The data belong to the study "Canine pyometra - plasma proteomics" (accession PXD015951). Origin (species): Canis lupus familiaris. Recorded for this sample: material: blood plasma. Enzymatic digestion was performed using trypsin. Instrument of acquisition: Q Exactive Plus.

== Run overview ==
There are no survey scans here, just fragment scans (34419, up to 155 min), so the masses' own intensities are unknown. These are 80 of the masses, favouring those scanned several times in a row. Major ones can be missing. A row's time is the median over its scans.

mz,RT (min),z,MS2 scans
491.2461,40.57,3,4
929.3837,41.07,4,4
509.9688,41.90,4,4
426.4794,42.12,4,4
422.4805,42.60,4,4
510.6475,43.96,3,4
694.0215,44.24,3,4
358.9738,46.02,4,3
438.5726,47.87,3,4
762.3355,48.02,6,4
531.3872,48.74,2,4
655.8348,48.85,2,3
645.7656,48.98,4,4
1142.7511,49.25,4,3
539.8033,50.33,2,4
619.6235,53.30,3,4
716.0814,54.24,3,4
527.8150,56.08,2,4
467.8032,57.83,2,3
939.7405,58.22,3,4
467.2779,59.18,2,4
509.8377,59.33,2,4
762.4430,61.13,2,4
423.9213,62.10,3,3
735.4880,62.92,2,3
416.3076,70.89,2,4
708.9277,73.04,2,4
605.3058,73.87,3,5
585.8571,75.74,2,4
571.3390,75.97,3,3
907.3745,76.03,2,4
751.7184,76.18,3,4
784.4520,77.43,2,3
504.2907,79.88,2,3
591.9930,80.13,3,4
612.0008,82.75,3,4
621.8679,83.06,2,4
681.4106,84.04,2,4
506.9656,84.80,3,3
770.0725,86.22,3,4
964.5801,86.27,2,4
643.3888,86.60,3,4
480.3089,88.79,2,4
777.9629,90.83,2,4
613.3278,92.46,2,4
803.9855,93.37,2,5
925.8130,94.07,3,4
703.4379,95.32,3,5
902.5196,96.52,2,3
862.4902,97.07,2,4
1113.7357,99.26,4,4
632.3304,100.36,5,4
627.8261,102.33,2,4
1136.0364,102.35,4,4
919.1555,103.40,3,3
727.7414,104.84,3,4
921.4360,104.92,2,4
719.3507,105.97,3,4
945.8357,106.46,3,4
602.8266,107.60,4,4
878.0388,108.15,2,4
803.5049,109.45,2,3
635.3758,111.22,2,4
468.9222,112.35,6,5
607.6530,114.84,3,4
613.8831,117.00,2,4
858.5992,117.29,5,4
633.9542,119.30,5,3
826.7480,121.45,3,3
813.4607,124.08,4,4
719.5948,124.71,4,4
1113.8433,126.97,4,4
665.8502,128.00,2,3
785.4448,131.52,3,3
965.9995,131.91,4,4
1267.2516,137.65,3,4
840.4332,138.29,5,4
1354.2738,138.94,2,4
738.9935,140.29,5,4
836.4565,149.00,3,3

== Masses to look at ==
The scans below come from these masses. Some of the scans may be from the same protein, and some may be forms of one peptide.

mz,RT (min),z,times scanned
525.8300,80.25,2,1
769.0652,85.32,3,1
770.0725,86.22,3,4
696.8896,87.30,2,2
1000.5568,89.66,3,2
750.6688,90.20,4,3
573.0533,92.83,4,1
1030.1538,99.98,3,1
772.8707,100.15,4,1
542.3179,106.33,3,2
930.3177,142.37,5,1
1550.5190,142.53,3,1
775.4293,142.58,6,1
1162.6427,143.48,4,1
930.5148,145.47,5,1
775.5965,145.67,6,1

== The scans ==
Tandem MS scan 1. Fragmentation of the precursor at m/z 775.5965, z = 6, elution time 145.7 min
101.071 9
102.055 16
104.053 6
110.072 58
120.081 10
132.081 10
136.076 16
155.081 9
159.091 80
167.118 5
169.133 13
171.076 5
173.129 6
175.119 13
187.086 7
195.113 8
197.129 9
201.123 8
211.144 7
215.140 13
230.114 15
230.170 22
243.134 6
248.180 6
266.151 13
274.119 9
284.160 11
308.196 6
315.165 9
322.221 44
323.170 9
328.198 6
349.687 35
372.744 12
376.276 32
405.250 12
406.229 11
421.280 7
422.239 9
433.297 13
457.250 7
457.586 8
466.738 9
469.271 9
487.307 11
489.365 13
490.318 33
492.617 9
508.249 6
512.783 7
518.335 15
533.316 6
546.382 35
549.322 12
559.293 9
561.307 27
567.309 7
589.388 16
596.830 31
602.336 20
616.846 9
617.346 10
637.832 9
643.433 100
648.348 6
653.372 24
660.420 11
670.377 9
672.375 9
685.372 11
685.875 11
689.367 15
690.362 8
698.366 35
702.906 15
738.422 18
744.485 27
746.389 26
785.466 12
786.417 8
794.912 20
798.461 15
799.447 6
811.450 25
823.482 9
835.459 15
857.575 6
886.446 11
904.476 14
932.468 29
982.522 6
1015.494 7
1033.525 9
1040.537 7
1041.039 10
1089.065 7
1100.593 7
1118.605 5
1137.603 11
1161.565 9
Likeliest peptide: [TMT6plex]-SGLN[Deamidated]SGWTQLSNLLEVTGAESLPPPLLSTEPVSWITPGLK[TMT6plex]
Conf.: good, 90%
Source protein: Alpha-1-B glycoprotein (A1BG, A0A8I3MIF9)
Peaks accounted for:
101.071 → imm Q
102.055 → imm E
159.091 → imm W
230.114 → internal-TGA
230.170 → cleaved tag
266.151 → internal-PVS-H2O
284.160 → internal-PVS
308.196 → internal-LPP
315.165 → internal-LSN
322.221 → y4²⁺
372.744 → y5²⁺
376.276 → y1
405.250 → internal-LPPP
421.280 → internal-PPLL
487.307 → b3
489.365 → y2
518.335 → internal-PPPLL
546.382 → y3
602.336 → b4
643.433 → y4
689.367 → b5
744.485 → y5
746.389 → b6
857.575 → y6
904.476 → a7
932.468 → b7
1015.494 → b8-H2O
1033.525 → b8
1161.565 → b9

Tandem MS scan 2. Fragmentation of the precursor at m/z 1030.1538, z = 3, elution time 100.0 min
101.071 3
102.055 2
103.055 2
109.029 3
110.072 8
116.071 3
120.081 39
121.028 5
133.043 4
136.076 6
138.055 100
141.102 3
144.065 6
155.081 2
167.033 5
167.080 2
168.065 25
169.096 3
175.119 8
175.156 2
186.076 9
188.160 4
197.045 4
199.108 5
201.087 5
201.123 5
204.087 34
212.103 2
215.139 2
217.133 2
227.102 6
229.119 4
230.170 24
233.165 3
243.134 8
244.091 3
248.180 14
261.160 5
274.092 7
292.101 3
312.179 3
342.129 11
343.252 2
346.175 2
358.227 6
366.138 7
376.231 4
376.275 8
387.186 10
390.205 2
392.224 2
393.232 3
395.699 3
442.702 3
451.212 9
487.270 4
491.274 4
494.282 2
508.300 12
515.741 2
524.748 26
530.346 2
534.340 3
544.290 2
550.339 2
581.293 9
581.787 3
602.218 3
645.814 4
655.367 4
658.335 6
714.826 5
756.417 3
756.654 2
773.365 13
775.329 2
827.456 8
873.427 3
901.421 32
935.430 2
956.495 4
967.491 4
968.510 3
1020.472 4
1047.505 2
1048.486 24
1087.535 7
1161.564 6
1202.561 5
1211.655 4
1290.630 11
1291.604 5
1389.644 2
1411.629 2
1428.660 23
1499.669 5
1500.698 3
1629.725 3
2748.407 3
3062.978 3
Likeliest peptide: [TMT6plex]-QEGNDQFLEVAEAPEDMEATFPVHR
Conf.: firm, 99%
Source protein: Alpha-1-B glycoprotein (A1BG, A0A8I3MIF9)
Peaks accounted for:
101.071 → imm Q
102.055 → imm E
110.072 → imm H
120.081 → imm F
175.119 → y1
230.170 → cleaved tag
312.179 → y2
342.129 → internal-PED
346.175 → internal-TFP
358.227 → b1
390.205 → internal-FLE
487.270 → b2
491.274 → y4-NH3
508.300 → y4
544.290 → b3
655.367 → y5
658.335 → b4
714.826 → y12²⁺
756.417 → y6
773.365 → b5
827.456 → y7
873.427 → a6
901.421 → b6
956.495 → y8
1048.486 → b7
1087.535 → y9
1161.564 → b8
1202.561 → y10
1290.630 → b9
1411.629 → y12-NH3
1428.660 → y12
1499.669 → y13

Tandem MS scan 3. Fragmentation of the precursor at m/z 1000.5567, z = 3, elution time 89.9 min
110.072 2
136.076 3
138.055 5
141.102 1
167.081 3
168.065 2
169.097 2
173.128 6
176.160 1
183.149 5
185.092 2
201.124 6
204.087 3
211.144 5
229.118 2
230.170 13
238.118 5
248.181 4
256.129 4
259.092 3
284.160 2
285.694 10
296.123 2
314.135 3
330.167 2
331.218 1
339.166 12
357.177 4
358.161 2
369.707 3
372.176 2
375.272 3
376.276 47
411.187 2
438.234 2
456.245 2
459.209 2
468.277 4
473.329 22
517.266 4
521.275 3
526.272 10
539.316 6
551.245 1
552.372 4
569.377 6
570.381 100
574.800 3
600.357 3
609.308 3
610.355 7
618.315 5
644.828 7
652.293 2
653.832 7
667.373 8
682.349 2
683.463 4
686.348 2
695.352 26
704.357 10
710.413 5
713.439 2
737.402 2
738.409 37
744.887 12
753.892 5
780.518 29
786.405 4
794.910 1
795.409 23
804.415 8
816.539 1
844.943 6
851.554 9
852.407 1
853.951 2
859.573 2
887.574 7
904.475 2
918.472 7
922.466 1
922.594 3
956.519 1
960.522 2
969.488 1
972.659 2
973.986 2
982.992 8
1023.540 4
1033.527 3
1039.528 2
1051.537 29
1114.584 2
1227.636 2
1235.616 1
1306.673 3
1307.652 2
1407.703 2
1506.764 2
Likeliest peptide: [TMT6plex]-THAAGAPSEPSATVTVEELAAPLPPK[TMT6plex]
Conf.: firm, 99%
Source protein: Alpha-1-B glycoprotein (A1BG, A0A8I3MIF9)
Peaks accounted for:
110.072 → imm H
141.102 → internal-AP-CO
167.081 → internal-PS-H2O
169.097 → internal-AP
173.128 → internal-TV-CO
183.149 → internal-PL-CO
185.092 → internal-PS
201.124 → internal-TV
211.144 → internal-PL
229.118 → internal-VE
230.170 → cleaved tag
238.118 → internal-APS-H2O
256.129 → internal-APS
259.092 → internal-EE
285.694 → y3²⁺
296.123 → internal-PSE-H2O
314.135 → internal-PSE
330.167 → internal-TVE
331.218 → b1
357.177 → internal-PSAT
358.161 → internal-VEE
369.707 → b6²⁺
372.176 → internal-EEL
376.276 → y1
411.187 → internal-PSEP
456.245 → internal-PSATV
459.209 → internal-TVEE
468.277 → b2
473.329 → y2
517.266 → b9-H2O²⁺
526.272 → b9²⁺
539.316 → b3
552.372 → y3-H2O
570.381 → y3
574.800 → b10²⁺
609.308 → b11-H2O²⁺
610.355 → b4
618.315 → b11²⁺
644.828 → b12-H2O²⁺
653.832 → b12²⁺
667.373 → b5
683.463 → y4
695.352 → b13-H2O²⁺
704.357 → b13²⁺
710.413 → a6
738.409 → b6
744.887 → b14-H2O²⁺
753.892 → b14²⁺
780.518 → y5
795.409 → b15-H2O²⁺
804.415 → b15²⁺
844.943 → b16-H2O²⁺
851.554 → y6
853.951 → b16²⁺
918.472 → b17²⁺
922.594 → y7
973.986 → b18-H2O²⁺
982.992 → b18²⁺
1023.540 → a9
1033.527 → b9-H2O
1039.528 → b19²⁺
1051.537 → b9
1235.616 → b11
1407.703 → b13
1506.764 → b14

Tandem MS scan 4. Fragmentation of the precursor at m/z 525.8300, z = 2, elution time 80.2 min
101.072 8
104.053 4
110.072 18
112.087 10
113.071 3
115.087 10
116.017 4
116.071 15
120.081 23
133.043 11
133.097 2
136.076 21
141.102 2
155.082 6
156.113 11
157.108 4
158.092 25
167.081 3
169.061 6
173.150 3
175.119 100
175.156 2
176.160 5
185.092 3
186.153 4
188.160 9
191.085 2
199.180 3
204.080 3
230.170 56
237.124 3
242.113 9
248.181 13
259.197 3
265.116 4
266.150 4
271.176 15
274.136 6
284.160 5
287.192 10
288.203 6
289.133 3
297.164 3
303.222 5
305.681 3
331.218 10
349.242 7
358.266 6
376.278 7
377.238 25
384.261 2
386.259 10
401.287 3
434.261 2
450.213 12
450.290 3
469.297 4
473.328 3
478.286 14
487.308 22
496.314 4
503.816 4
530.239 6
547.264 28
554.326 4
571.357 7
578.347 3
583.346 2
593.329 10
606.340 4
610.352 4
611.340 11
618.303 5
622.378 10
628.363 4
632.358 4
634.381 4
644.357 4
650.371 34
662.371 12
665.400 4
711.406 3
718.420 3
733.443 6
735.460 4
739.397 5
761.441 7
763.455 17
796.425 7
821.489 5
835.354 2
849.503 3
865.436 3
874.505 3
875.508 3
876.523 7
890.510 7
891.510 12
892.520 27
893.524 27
Likeliest peptide: [TMT6plex]-GVTYLLR
Conf.: good, 95%
Source protein: Alpha-1-B glycoprotein (A1BG, A0A8I3MIF9)
Peaks accounted for:
112.087 → imm R-NH3
136.076 → imm Y
157.108 → y1-H2O
158.092 → y1-NH3
175.119 → y1
230.170 → cleaved tag
259.197 → a1
271.176 → y2-NH3
287.192 → b1
288.203 → y2
358.266 → a2
384.261 → y3-NH3
386.259 → b2
401.287 → y3
469.297 → b3-H2O
487.308 → b3
622.378 → a4
632.358 → b4-H2O
650.371 → b4
665.400 → y5
735.460 → a5
763.455 → b5
Further peaks fit a co-eluting peptide: [TMT6plex]-FFSQGC[Carbamidomethyl]APGSMR (3+, m/z 525.25): y4 450.213, y5 547.264, b3 611.340, y6 618.303, b4 739.397, y8 835.354

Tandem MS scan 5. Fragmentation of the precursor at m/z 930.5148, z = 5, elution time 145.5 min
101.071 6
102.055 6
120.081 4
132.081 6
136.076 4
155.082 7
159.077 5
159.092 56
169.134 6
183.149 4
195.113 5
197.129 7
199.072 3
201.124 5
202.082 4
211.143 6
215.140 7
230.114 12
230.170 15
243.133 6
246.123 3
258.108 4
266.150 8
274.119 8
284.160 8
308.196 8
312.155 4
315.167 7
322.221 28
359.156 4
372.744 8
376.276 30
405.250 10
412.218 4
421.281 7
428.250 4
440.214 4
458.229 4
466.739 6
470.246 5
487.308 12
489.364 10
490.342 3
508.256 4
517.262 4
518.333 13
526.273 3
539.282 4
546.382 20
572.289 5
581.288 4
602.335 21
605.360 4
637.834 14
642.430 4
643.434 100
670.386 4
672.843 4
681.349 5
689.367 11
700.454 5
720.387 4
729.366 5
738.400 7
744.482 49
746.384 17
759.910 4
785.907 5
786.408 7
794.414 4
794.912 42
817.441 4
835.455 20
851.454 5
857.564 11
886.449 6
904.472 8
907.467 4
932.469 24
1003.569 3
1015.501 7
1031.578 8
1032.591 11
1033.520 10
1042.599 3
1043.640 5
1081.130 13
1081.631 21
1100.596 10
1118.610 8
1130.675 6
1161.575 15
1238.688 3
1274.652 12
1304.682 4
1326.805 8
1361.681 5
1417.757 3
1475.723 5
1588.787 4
Same neutral mass as scan 1, at another charge and at about the same time. Recurring here: that scan's y1, y2, y3, y4, y4²⁺, y5, y5²⁺ and y6.
Likeliest peptide: [TMT6plex]-SGLN[Deamidated]SGWTQLSNLLEVTGAESLPPPLLSTEPVSWITPGLK[TMT6plex]
Conf.: firm, 99%
Source protein: Alpha-1-B glycoprotein (A1BG, A0A8I3MIF9)
Peaks accounted for:
101.071 → imm Q
102.055 → imm E
155.082 → internal-PG
159.077 → internal-TG
159.092 → imm W
169.134 → internal-PV-CO
183.149 → internal-LP-CO
195.113 → internal-PP
197.129 → internal-PV
201.124 → internal-LS
202.082 → internal-SN
211.143 → internal-LP
215.140 → internal-IT
230.114 → internal-TQ
230.170 → cleaved tag
243.133 → internal-LE
246.123 → internal-SW-CO
258.108 → internal-GAE
266.150 → internal-PVS-H2O
274.119 → internal-SW
284.160 → internal-PVS
308.196 → internal-LPP
315.167 → internal-LSN
322.221 → y4²⁺
359.156 → internal-TGAE
372.744 → y5²⁺
376.276 → y1
405.250 → internal-LPPP
421.281 → internal-PPLL
428.250 → internal-LSNL
487.308 → b3
489.364 → y2
518.333 → internal-PPPLL
546.382 → y3
602.335 → b4
643.434 → y4
689.367 → b5
729.366 → b6-NH3
744.482 → y5
746.384 → b6
857.564 → y6
904.472 → a7
932.469 → b7
1015.501 → b8-H2O
1032.591 → y17²⁺
1033.520 → b8
1043.640 → y7
1081.130 → y18²⁺
1081.631 → y18²⁺ isotope
1130.675 → y8
1161.575 → b9
1274.652 → b10
1326.805 → y10
1361.681 → b11
1475.723 → b12

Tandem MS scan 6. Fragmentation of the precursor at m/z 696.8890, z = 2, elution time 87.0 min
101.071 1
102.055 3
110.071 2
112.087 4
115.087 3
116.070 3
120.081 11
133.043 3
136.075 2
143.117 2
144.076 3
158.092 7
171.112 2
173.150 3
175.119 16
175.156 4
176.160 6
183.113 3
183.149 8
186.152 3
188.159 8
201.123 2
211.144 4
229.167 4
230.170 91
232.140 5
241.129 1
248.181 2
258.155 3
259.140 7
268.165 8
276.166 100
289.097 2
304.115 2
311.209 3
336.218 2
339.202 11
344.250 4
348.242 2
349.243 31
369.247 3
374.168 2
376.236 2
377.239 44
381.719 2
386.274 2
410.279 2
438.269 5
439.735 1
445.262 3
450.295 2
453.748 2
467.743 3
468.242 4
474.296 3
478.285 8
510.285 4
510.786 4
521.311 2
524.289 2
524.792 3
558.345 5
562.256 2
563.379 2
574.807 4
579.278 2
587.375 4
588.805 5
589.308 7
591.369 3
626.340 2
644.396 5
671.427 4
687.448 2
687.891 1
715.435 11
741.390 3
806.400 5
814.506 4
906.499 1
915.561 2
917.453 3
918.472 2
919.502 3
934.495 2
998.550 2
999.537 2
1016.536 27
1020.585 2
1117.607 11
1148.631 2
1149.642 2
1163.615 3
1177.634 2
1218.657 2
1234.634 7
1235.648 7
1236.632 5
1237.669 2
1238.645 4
Likeliest peptide: [TMT6plex]-FPLGAVTSDTR
Conf.: firm, 99%
Source protein: Alpha-1-B glycoprotein (A1BG, A0A8I3MIF9)
Peaks accounted for:
112.087 → imm R-NH3
120.081 → imm F
143.117 → internal-LG-CO
158.092 → y1-NH3
171.112 → internal-LG
175.119 → y1
183.113 → internal-VT-H2O
183.149 → internal-PL-CO
201.123 → internal-VT
211.144 → internal-PL
230.170 → cleaved tag
258.155 → y2-H2O
259.140 → y2-NH3
268.165 → internal-PLG
276.166 → y2
304.115 → internal-TSD
339.202 → internal-PLGA
349.243 → a1
374.168 → y3-NH3
377.239 → b1
438.269 → internal-PLGAV
474.296 → b2
579.278 → y5
587.375 → b3
644.396 → b4
715.435 → b5
806.400 → y8
814.506 → b6
1016.536 → y10
1117.607 → b9
1218.657 → b10

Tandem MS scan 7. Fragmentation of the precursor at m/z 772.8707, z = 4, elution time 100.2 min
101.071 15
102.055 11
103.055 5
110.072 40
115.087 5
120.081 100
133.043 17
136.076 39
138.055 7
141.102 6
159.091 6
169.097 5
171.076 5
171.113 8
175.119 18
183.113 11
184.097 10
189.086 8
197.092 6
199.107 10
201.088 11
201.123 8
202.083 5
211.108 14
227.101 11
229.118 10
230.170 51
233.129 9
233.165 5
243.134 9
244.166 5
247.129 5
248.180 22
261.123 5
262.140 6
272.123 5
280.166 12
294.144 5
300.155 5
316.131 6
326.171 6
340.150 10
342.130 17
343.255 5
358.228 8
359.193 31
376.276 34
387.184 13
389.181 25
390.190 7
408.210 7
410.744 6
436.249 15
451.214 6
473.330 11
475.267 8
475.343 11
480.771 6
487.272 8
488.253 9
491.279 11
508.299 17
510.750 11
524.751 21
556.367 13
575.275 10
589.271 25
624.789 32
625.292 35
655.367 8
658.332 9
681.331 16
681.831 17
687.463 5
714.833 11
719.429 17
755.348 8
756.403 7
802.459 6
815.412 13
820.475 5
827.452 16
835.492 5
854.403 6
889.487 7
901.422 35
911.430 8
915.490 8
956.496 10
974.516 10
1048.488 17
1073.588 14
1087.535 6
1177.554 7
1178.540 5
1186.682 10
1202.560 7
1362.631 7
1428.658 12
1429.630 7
The same neutral mass as scan 2, in a different charge state and at about the same time. Recurring here: that scan's y4, y5, y7, y8, y9, y10, y12 and y12²⁺.
Likeliest peptide: [TMT6plex]-QEGNDQFLEVAEAPEDMEATFPVHR
Conf.: firm, 99%
Source protein: Alpha-1-B glycoprotein (A1BG, A0A8I3MIF9)
Peaks accounted for:
101.071 → imm Q
102.055 → imm E
110.072 → imm H
120.081 → imm F
175.119 → y1
230.170 → cleaved tag
272.123 → internal-AEA
300.155 → internal-EVA
342.130 → internal-PED
358.228 → b1
487.272 → b2
508.299 → y4
655.367 → y5
658.332 → b4
714.833 → y12²⁺
755.348 → b5-H2O
827.452 → y7
901.422 → b6
956.496 → y8
1048.488 → b7
1087.535 → y9
1202.560 → y10
1428.658 → y12

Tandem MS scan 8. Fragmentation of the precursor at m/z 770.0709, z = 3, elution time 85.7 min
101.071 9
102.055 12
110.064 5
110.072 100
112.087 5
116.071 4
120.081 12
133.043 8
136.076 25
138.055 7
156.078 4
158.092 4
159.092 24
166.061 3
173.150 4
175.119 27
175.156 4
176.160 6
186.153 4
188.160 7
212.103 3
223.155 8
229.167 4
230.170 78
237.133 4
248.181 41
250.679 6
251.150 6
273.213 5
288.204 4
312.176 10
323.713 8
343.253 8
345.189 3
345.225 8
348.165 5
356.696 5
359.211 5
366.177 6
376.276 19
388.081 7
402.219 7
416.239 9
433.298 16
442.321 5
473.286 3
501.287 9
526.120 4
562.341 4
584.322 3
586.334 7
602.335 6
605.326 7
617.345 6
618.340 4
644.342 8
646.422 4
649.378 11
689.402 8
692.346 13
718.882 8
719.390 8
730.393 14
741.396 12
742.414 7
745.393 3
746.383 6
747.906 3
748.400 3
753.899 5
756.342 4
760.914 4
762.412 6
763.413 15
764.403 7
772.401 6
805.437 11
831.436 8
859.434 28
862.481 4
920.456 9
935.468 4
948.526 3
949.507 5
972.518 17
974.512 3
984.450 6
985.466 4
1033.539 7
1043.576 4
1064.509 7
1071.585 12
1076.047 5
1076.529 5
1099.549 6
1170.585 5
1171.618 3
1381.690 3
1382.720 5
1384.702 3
Likeliest peptide: [TMT6plex]-DGVTQELVHLDLPAM[Oxidation]EHR with an M+3 precursor
Conf.: good, 95%
Source protein: Alpha-1-B glycoprotein (A1BG, A0A8I3MIF9)
Peaks accounted for:
101.071 → imm Q
102.055 → imm E
110.072 → imm H
112.087 → imm R-NH3
158.092 → y1-NH3
175.119 → y1
230.170 → cleaved tag
312.176 → y2
366.177 → internal-HLD
402.219 → b2
473.286 → a3
501.287 → b3
584.322 → b4-H2O
602.335 → b4
692.346 → y6-CH4SO
718.882 → b11²⁺
719.390 → b11²⁺ isotope
730.393 → b5
756.342 → y6
831.436 → a6
859.434 → b6
920.456 → y8-CH4SO
972.518 → b7
984.450 → y8
1033.539 → y9-CH4SO
1071.585 → b8

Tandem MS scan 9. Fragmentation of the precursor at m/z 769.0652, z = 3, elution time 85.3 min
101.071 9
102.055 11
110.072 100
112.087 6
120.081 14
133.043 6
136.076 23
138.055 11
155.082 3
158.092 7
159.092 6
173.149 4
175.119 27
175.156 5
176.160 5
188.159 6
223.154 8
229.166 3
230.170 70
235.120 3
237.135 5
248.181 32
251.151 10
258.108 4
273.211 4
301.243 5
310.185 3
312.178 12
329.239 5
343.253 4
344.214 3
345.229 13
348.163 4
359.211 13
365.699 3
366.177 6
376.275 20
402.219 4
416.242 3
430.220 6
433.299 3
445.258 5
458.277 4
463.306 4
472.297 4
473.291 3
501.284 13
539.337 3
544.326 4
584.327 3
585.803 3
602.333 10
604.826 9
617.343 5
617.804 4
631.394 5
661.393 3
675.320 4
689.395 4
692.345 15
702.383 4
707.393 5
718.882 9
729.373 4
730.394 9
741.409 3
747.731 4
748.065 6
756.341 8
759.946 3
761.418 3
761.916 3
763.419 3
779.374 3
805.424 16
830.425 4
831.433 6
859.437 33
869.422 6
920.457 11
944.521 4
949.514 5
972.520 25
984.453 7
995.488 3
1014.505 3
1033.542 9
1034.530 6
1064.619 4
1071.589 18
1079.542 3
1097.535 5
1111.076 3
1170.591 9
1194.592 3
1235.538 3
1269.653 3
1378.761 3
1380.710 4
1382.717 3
Likeliest peptide: [TMT6plex]-DGVTQELVHLDLPAM[Oxidation]EHR
Conf.: firm, 99%
Source protein: Alpha-1-B glycoprotein (A1BG, A0A8I3MIF9)
Peaks accounted for:
101.071 → imm Q
102.055 → imm E
110.072 → imm H
112.087 → imm R-NH3
158.092 → y1-NH3
175.119 → y1
230.170 → cleaved tag
312.178 → y2
366.177 → internal-HLD
402.219 → b2
463.306 → internal-LVHL
473.291 → a3
501.284 → b3
584.327 → b4-H2O
585.803 → y10-CH4SO²⁺
602.333 → b4
604.826 → b9²⁺
617.804 → y10²⁺
692.345 → y6-CH4SO
718.882 → b11²⁺
730.394 → b5
747.731 → p-CH4SO³⁺
748.065 → p-CH4SO³⁺ isotope
756.341 → y6
859.437 → b6
869.422 → y7
920.457 → y8-CH4SO
944.521 → a7
972.520 → b7
984.453 → y8
1033.542 → y9-CH4SO
1071.589 → b8
1097.535 → y9

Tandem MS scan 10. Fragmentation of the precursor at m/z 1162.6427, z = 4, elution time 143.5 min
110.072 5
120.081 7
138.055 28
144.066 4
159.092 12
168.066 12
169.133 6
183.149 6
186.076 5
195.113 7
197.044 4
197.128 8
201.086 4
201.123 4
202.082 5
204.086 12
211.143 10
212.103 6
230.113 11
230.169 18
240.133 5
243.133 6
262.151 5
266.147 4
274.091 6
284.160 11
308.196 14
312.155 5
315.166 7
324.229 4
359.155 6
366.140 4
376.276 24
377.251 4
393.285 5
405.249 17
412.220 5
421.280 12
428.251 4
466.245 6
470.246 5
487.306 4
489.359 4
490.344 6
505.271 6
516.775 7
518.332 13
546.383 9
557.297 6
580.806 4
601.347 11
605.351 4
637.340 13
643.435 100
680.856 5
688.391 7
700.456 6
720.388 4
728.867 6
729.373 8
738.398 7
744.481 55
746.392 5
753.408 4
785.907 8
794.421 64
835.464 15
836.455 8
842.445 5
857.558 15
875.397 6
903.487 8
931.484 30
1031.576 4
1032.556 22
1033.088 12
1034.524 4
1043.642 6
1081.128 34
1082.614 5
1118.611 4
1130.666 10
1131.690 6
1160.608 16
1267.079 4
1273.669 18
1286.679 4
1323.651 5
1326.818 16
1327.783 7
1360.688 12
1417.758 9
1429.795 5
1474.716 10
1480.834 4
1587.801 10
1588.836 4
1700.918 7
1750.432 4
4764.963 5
Against scan 1, this peptide measures about 0.99 Da lighter. Recurring here: that scan's b3, y1, y2, y3, y4, y5 and y6. Moved by the same mass: that scan's b4 to 601.347, b7 to 931.484.
Likeliest peptide: [TMT6plex]-SGLNSGWTQLSNLLEVTGAESLPPPLLSTEPVSWITPGLK[TMT6plex]
Conf.: good, 90%
Source protein: Alpha-1-B glycoprotein (A1BG, A0A8I3MIF9)
Peaks accounted for:
159.092 → imm W
212.103 → internal-TGA-H2O
230.113 → internal-TGA
230.169 → cleaved tag
284.160 → internal-PVS
308.196 → internal-LPP
315.166 → internal-LNS
324.229 → internal-PLL
359.155 → internal-TGAE
376.276 → y1
405.249 → internal-LPPP
421.280 → internal-PPLL
428.251 → internal-LSNL
487.306 → b3
489.359 → y2
518.332 → internal-PPPLL
546.383 → y3
601.347 → b4
643.435 → y4
688.391 → b5
744.481 → y5
857.558 → y6
903.487 → a7
931.484 → b7
1043.642 → y7
1081.128 → y18²⁺
1130.666 → y8
1160.608 → b9
1273.669 → b10
1326.818 → y10
1360.688 → b11
1700.918 → b14

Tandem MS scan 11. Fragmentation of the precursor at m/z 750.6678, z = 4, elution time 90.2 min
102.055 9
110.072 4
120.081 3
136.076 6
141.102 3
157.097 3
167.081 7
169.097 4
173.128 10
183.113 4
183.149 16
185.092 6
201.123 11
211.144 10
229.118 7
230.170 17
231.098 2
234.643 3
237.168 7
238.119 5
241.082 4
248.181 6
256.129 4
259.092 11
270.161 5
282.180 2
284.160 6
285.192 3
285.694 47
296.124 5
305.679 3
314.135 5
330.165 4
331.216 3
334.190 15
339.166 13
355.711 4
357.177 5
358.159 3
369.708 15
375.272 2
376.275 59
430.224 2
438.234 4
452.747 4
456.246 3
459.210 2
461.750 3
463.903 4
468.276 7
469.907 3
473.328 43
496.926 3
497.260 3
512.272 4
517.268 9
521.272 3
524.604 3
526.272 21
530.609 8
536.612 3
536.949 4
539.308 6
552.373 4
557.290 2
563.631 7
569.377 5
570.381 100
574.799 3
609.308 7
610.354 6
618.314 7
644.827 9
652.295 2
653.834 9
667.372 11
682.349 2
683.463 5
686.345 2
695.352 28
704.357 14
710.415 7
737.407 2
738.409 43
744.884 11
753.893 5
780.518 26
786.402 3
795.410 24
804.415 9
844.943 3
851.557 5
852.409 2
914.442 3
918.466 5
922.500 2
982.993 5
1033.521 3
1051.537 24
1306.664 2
Same neutral mass as scan 3, at another charge and at about the same time. The peaks in common include scan 3's b18²⁺, y1, y2, y3, y3²⁺, y4, y5 and y6.
Likeliest peptide: [TMT6plex]-THAAGAPSEPSATVTVEELAAPLPPK[TMT6plex]
Conf.: firm, 99%
Source protein: Alpha-1-B glycoprotein (A1BG, A0A8I3MIF9)
Peaks accounted for:
102.055 → imm E
110.072 → imm H
141.102 → internal-AP-CO
157.097 → internal-PS-CO
167.081 → internal-PS-H2O
169.097 → internal-AP
173.128 → internal-TV-CO
183.113 → internal-TV-H2O
183.149 → internal-PL-CO
185.092 → internal-PS
201.123 → internal-TV
211.144 → internal-PL
229.118 → internal-VE
230.170 → cleaved tag
231.098 → internal-EE-CO
234.643 → b2²⁺
237.168 → y2²⁺
238.119 → internal-APS-H2O
241.082 → internal-EE-H2O
256.129 → internal-APS
259.092 → internal-EE
270.161 → b3²⁺
282.180 → internal-APL
285.694 → y3²⁺
296.124 → internal-PSE-H2O
305.679 → b4²⁺
314.135 → internal-PSE
330.165 → internal-TVE
331.216 → b1
334.190 → b5²⁺
357.177 → internal-PSAT
358.159 → internal-VEE
369.708 → b6²⁺
376.275 → y1
452.747 → b8-H2O²⁺
456.246 → internal-PSATV
459.210 → internal-TVEE
461.750 → b8²⁺
468.276 → b2
473.328 → y2
517.268 → b9-H2O²⁺
526.272 → b9²⁺
539.308 → b3
552.373 → y3-H2O
557.290 → internal-PSATVT
570.381 → y3
574.799 → b10²⁺
609.308 → b11-H2O²⁺
610.354 → b4
618.314 → b11²⁺
644.827 → b12-H2O²⁺
653.834 → b12²⁺
667.372 → b5
683.463 → y4
695.352 → b13-H2O²⁺
704.357 → b13²⁺
710.415 → a6
738.409 → b6
744.884 → b14-H2O²⁺
753.893 → b14²⁺
780.518 → y5
795.410 → b15-H2O²⁺
804.415 → b15²⁺
844.943 → b16-H2O²⁺
851.557 → y6
918.466 → b17²⁺
922.500 → b8
982.993 → b18²⁺
1033.521 → b9-H2O
1051.537 → b9
1306.664 → b12

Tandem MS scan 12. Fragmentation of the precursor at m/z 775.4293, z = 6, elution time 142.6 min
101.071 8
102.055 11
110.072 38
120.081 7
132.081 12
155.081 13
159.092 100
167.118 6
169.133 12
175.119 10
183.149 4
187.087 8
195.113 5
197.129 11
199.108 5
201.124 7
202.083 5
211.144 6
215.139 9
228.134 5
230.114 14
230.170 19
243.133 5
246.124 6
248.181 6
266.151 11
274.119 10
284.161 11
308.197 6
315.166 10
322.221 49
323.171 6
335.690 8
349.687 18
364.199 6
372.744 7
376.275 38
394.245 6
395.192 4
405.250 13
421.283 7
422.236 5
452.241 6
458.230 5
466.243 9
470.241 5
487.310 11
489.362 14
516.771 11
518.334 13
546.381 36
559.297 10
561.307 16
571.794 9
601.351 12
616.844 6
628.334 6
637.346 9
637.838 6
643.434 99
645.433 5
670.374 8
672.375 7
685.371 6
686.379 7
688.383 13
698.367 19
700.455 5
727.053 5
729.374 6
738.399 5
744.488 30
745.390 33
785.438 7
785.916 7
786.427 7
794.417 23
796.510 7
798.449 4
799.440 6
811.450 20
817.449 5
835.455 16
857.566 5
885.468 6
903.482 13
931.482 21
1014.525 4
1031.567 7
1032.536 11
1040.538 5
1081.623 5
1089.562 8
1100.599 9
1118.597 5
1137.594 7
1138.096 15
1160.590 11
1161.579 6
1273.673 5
The same neutral mass as scan 10, at another charge. Shared peaks include that scan's b9, b10, y1, y2, y3, y4, y5 and y6.
Likeliest peptide: [TMT6plex]-SGLNSGWTQLSNLLEVTGAESLPPPLLSTEPVSWITPGLK[TMT6plex]
Conf.: good, 90%
Source protein: Alpha-1-B glycoprotein (A1BG, A0A8I3MIF9)
Peaks accounted for:
101.071 → imm Q
102.055 → imm E
155.081 → internal-PG
159.092 → imm W
167.118 → internal-PP-CO
169.133 → internal-PV-CO
183.149 → internal-LP-CO
195.113 → internal-PP
197.129 → internal-PV
199.108 → internal-TP
201.124 → internal-LS
202.083 → internal-NS
211.144 → internal-LP
215.139 → internal-IT
228.134 → internal-LN
230.114 → internal-TQ
230.170 → cleaved tag
243.133 → internal-LE
246.124 → internal-SW-CO
266.151 → internal-PVS-H2O
274.119 → internal-SW
284.161 → internal-PVS
308.197 → internal-LPP
315.166 → internal-LNS
322.221 → y4²⁺
372.744 → y5²⁺
376.275 → y1
405.250 → internal-LPPP
421.283 → internal-PPLL
470.241 → internal-PVSW
487.310 → b3
489.362 → y2
518.334 → internal-PPPLL
546.381 → y3
601.351 → b4
643.434 → y4
670.374 → b5-H2O
688.383 → b5
744.488 → y5
857.566 → y6
931.482 → b7
1014.525 → b8-H2O
1032.536 → b8
1160.590 → b9
1273.673 → b10

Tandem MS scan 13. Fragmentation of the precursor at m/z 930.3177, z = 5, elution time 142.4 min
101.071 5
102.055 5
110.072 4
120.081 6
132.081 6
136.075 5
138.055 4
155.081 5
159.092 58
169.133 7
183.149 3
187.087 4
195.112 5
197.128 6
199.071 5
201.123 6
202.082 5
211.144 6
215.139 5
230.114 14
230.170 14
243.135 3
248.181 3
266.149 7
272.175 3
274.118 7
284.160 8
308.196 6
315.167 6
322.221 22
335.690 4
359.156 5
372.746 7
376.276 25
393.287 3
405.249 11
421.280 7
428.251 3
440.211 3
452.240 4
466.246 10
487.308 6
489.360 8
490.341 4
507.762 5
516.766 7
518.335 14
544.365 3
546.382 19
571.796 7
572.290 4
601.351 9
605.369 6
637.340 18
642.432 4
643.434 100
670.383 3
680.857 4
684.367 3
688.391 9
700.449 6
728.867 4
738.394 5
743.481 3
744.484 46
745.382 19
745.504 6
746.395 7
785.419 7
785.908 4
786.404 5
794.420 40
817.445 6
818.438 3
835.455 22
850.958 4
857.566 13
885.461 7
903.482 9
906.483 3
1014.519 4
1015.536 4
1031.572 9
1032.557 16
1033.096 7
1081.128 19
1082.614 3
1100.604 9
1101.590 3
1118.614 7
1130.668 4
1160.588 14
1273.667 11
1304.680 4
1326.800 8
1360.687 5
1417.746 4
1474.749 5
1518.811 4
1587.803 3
The same neutral mass as scan 10, at another charge. The peaks in common include scan 10's y2, y3, y4, y5, y6, y8, y10 and y18²⁺.
Likeliest peptide: [TMT6plex]-SGLNSGWTQLSNLLEVTGAESLPPPLLSTEPVSWITPGLK[TMT6plex]
Conf.: good, 90%
Source protein: Alpha-1-B glycoprotein (A1BG, A0A8I3MIF9)
Peaks accounted for:
101.071 → imm Q
102.055 → imm E
155.081 → internal-PG
159.092 → imm W
169.133 → internal-PV-CO
183.149 → internal-LP-CO
195.112 → internal-PP
197.128 → internal-PV
201.123 → internal-LS
202.082 → internal-NS
211.144 → internal-LP
215.139 → internal-IT
230.114 → internal-TQ
230.170 → cleaved tag
243.135 → internal-LE
266.149 → internal-PVS-H2O
274.118 → internal-SW
284.160 → internal-PVS
308.196 → internal-LPP
315.167 → internal-LNS
322.221 → y4²⁺
359.156 → internal-TGAE
372.746 → y5²⁺
376.276 → y1
405.249 → internal-LPPP
421.280 → internal-PPLL
428.251 → internal-LSNL
487.308 → b3
489.360 → y2
518.335 → internal-PPPLL
546.382 → y3
601.351 → b4
605.369 → internal-PPPLLS
643.434 → y4
744.484 → y5
857.566 → y6
1014.519 → b8-H2O
1081.128 → y18²⁺
1130.668 → y8
1160.588 → b9
1273.667 → b10
1326.800 → y10
1474.749 → b12

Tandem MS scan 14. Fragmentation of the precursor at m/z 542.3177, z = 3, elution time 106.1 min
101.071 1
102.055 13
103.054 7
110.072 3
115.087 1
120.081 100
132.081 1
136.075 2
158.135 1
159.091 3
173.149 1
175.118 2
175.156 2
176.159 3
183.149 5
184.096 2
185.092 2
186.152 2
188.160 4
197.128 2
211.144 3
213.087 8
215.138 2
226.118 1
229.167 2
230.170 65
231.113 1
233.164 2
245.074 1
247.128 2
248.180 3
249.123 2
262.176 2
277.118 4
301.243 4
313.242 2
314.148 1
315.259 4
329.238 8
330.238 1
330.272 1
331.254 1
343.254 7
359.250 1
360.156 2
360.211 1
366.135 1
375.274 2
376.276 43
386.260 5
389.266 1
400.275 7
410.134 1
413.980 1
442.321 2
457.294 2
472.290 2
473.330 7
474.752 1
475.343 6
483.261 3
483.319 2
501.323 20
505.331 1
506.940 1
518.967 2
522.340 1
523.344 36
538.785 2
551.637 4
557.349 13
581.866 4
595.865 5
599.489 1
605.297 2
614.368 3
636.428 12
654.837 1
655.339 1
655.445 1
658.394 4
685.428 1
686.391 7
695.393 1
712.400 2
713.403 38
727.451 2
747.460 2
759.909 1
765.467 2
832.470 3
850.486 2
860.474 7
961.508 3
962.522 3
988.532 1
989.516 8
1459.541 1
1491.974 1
Likeliest peptide: [TMT6plex]-LGTPDFELFK[TMT6plex]
Conf.: firm, 99%
Source protein: Alpha-1-B glycoprotein (A1BG, A0A8I3MIF9)
Peaks accounted for:
102.055 → imm E
120.081 → imm F
185.092 → internal-PD-CO
213.087 → internal-PD
230.170 → cleaved tag
249.123 → internal-FE-CO
262.176 → y2²⁺
277.118 → internal-FE
315.259 → a1
343.254 → b1
359.250 → y1-NH3
360.156 → internal-PDF
376.276 → y1
400.275 → b2
473.330 → a3
501.323 → b3
505.331 → y2-H2O
523.344 → y2
636.428 → y3
695.393 → b5-H2O
713.403 → b5
747.460 → y4-H2O
765.467 → y4
860.474 → b6
989.516 → b7

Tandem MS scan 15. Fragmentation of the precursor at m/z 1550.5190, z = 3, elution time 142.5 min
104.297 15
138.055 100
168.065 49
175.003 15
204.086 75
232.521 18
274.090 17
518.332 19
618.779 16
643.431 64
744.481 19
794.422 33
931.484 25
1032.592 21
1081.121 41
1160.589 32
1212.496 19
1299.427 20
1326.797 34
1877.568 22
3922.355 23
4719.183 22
Likeliest peptide: [TMT6plex]-SGLNSGWTQLSNLLEVTGAESLPPPLLSTEPVSWITPGLK[TMT6plex] with an M+2 precursor
Conf.: tentative, 60%
Other candidates: something else, tentative, 40%
Source protein: Alpha-1-B glycoprotein (A1BG, A0A8I3MIF9), if the peptide is right
Peaks accounted for:
518.332 → internal-PPPLL
643.431 → y4
744.481 → y5
931.484 → b7
1032.592 → y17²⁺
1081.121 → y18²⁺
1160.589 → b9
1326.797 → y10

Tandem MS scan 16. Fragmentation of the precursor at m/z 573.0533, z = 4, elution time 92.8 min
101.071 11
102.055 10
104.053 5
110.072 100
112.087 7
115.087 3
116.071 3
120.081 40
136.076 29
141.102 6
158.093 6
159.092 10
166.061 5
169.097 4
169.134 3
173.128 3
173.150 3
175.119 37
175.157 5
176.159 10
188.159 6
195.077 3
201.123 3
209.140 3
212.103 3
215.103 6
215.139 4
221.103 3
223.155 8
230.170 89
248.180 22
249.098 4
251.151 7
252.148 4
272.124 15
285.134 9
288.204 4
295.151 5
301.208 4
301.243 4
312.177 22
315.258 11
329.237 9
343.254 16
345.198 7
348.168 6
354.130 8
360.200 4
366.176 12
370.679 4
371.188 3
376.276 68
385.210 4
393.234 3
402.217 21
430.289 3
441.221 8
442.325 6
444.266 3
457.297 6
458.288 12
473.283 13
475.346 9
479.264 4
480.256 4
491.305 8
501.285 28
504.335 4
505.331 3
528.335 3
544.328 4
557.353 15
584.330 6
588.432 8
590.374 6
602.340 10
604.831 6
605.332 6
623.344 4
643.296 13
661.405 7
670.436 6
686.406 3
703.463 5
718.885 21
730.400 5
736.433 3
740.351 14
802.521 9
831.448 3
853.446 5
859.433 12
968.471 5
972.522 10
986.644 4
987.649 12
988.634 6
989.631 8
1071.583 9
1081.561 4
Relative to scan 9, the neutral mass is about 15.99 Da lighter. Shared peaks include scan 9's b5, b6, b7, b8, b9²⁺, b11²⁺, y1 and y2. Moved by the same mass: scan 9's y6 to 740.351, y7 to 853.446, y8 to 968.471, y9 to 1081.561.
Likeliest peptide: [TMT6plex]-DGVTQELVHLDLPAMEHR
Conf.: firm, 99%
Source protein: Alpha-1-B glycoprotein (A1BG, A0A8I3MIF9)
Peaks accounted for:
101.071 → imm Q
102.055 → imm E
104.053 → imm M
110.072 → imm H
112.087 → imm R-NH3
158.093 → y1-NH3
175.119 → y1
215.103 → y5³⁺
230.170 → cleaved tag
295.151 → y2-NH3
312.177 → y2
345.198 → b1
366.176 → internal-HLD
370.679 → y6²⁺
402.217 → b2
441.221 → y3
473.283 → a3
479.264 → internal-ELVH
501.285 → b3
584.330 → b4-H2O
602.340 → b4
604.831 → b9²⁺
605.332 → b9²⁺ isotope
643.296 → y5
718.885 → b11²⁺
730.400 → b5
740.351 → y6
831.448 → a6
853.446 → y7
859.433 → b6
968.471 → y8
972.522 → b7
1071.583 → b8
1081.561 → y9

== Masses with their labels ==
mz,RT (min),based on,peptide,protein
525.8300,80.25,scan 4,[TMT6plex]-GVTYLLR,A1BG
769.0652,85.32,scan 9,[TMT6plex]-DGVTQELVHLDLPAM[Oxidation]EHR,A1BG
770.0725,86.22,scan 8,[TMT6plex]-DGVTQELVHLDLPAM[Oxidation]EHR with an M+3 precursor,A1BG
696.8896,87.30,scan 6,[TMT6plex]-FPLGAVTSDTR,A1BG
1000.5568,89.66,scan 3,[TMT6plex]-THAAGAPSEPSATVTVEELAAPLPPK[TMT6plex],A1BG
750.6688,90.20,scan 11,[TMT6plex]-THAAGAPSEPSATVTVEELAAPLPPK[TMT6plex],A1BG
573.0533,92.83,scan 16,[TMT6plex]-DGVTQELVHLDLPAMEHR,A1BG
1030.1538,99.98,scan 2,[TMT6plex]-QEGNDQFLEVAEAPEDMEATFPVHR,A1BG
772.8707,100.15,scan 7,[TMT6plex]-QEGNDQFLEVAEAPEDMEATFPVHR,A1BG
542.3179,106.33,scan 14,[TMT6plex]-LGTPDFELFK[TMT6plex],A1BG
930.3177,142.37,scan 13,[TMT6plex]-SGLNSGWTQLSNLLEVTGAESLPPPLLSTEPVSWITPGLK[TMT6plex],A1BG
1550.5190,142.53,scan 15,[TMT6plex]-SGLNSGWTQLSNLLEVTGAESLPPPLLSTEPVSWITPGLK[TMT6plex] with an M+2 precursor (uncertain),"A1BG, if the peptide is right"
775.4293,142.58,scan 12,[TMT6plex]-SGLNSGWTQLSNLLEVTGAESLPPPLLSTEPVSWITPGLK[TMT6plex],A1BG
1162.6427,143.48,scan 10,[TMT6plex]-SGLNSGWTQLSNLLEVTGAESLPPPLLSTEPVSWITPGLK[TMT6plex],A1BG
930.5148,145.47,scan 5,[TMT6plex]-SGLN[Deamidated]SGWTQLSNLLEVTGAESLPPPLLSTEPVSWITPGLK[TMT6plex],A1BG
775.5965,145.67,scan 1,[TMT6plex]-SGLN[Deamidated]SGWTQLSNLLEVTGAESLPPPLLSTEPVSWITPGLK[TMT6plex],A1BG

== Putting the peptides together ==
- Scans 1, 2, 3, 4, 5, 6, 7, 8, 9, 10, 11, 12, 13, 14 and 16: 7 peptides of Alpha-1-B glycoprotein (A1BG, A0A8I3MIF9). These scans cover residues 144-182, 189-228, 239-270 and 280-305 of its 597 residues. Scan 15 may belong here too.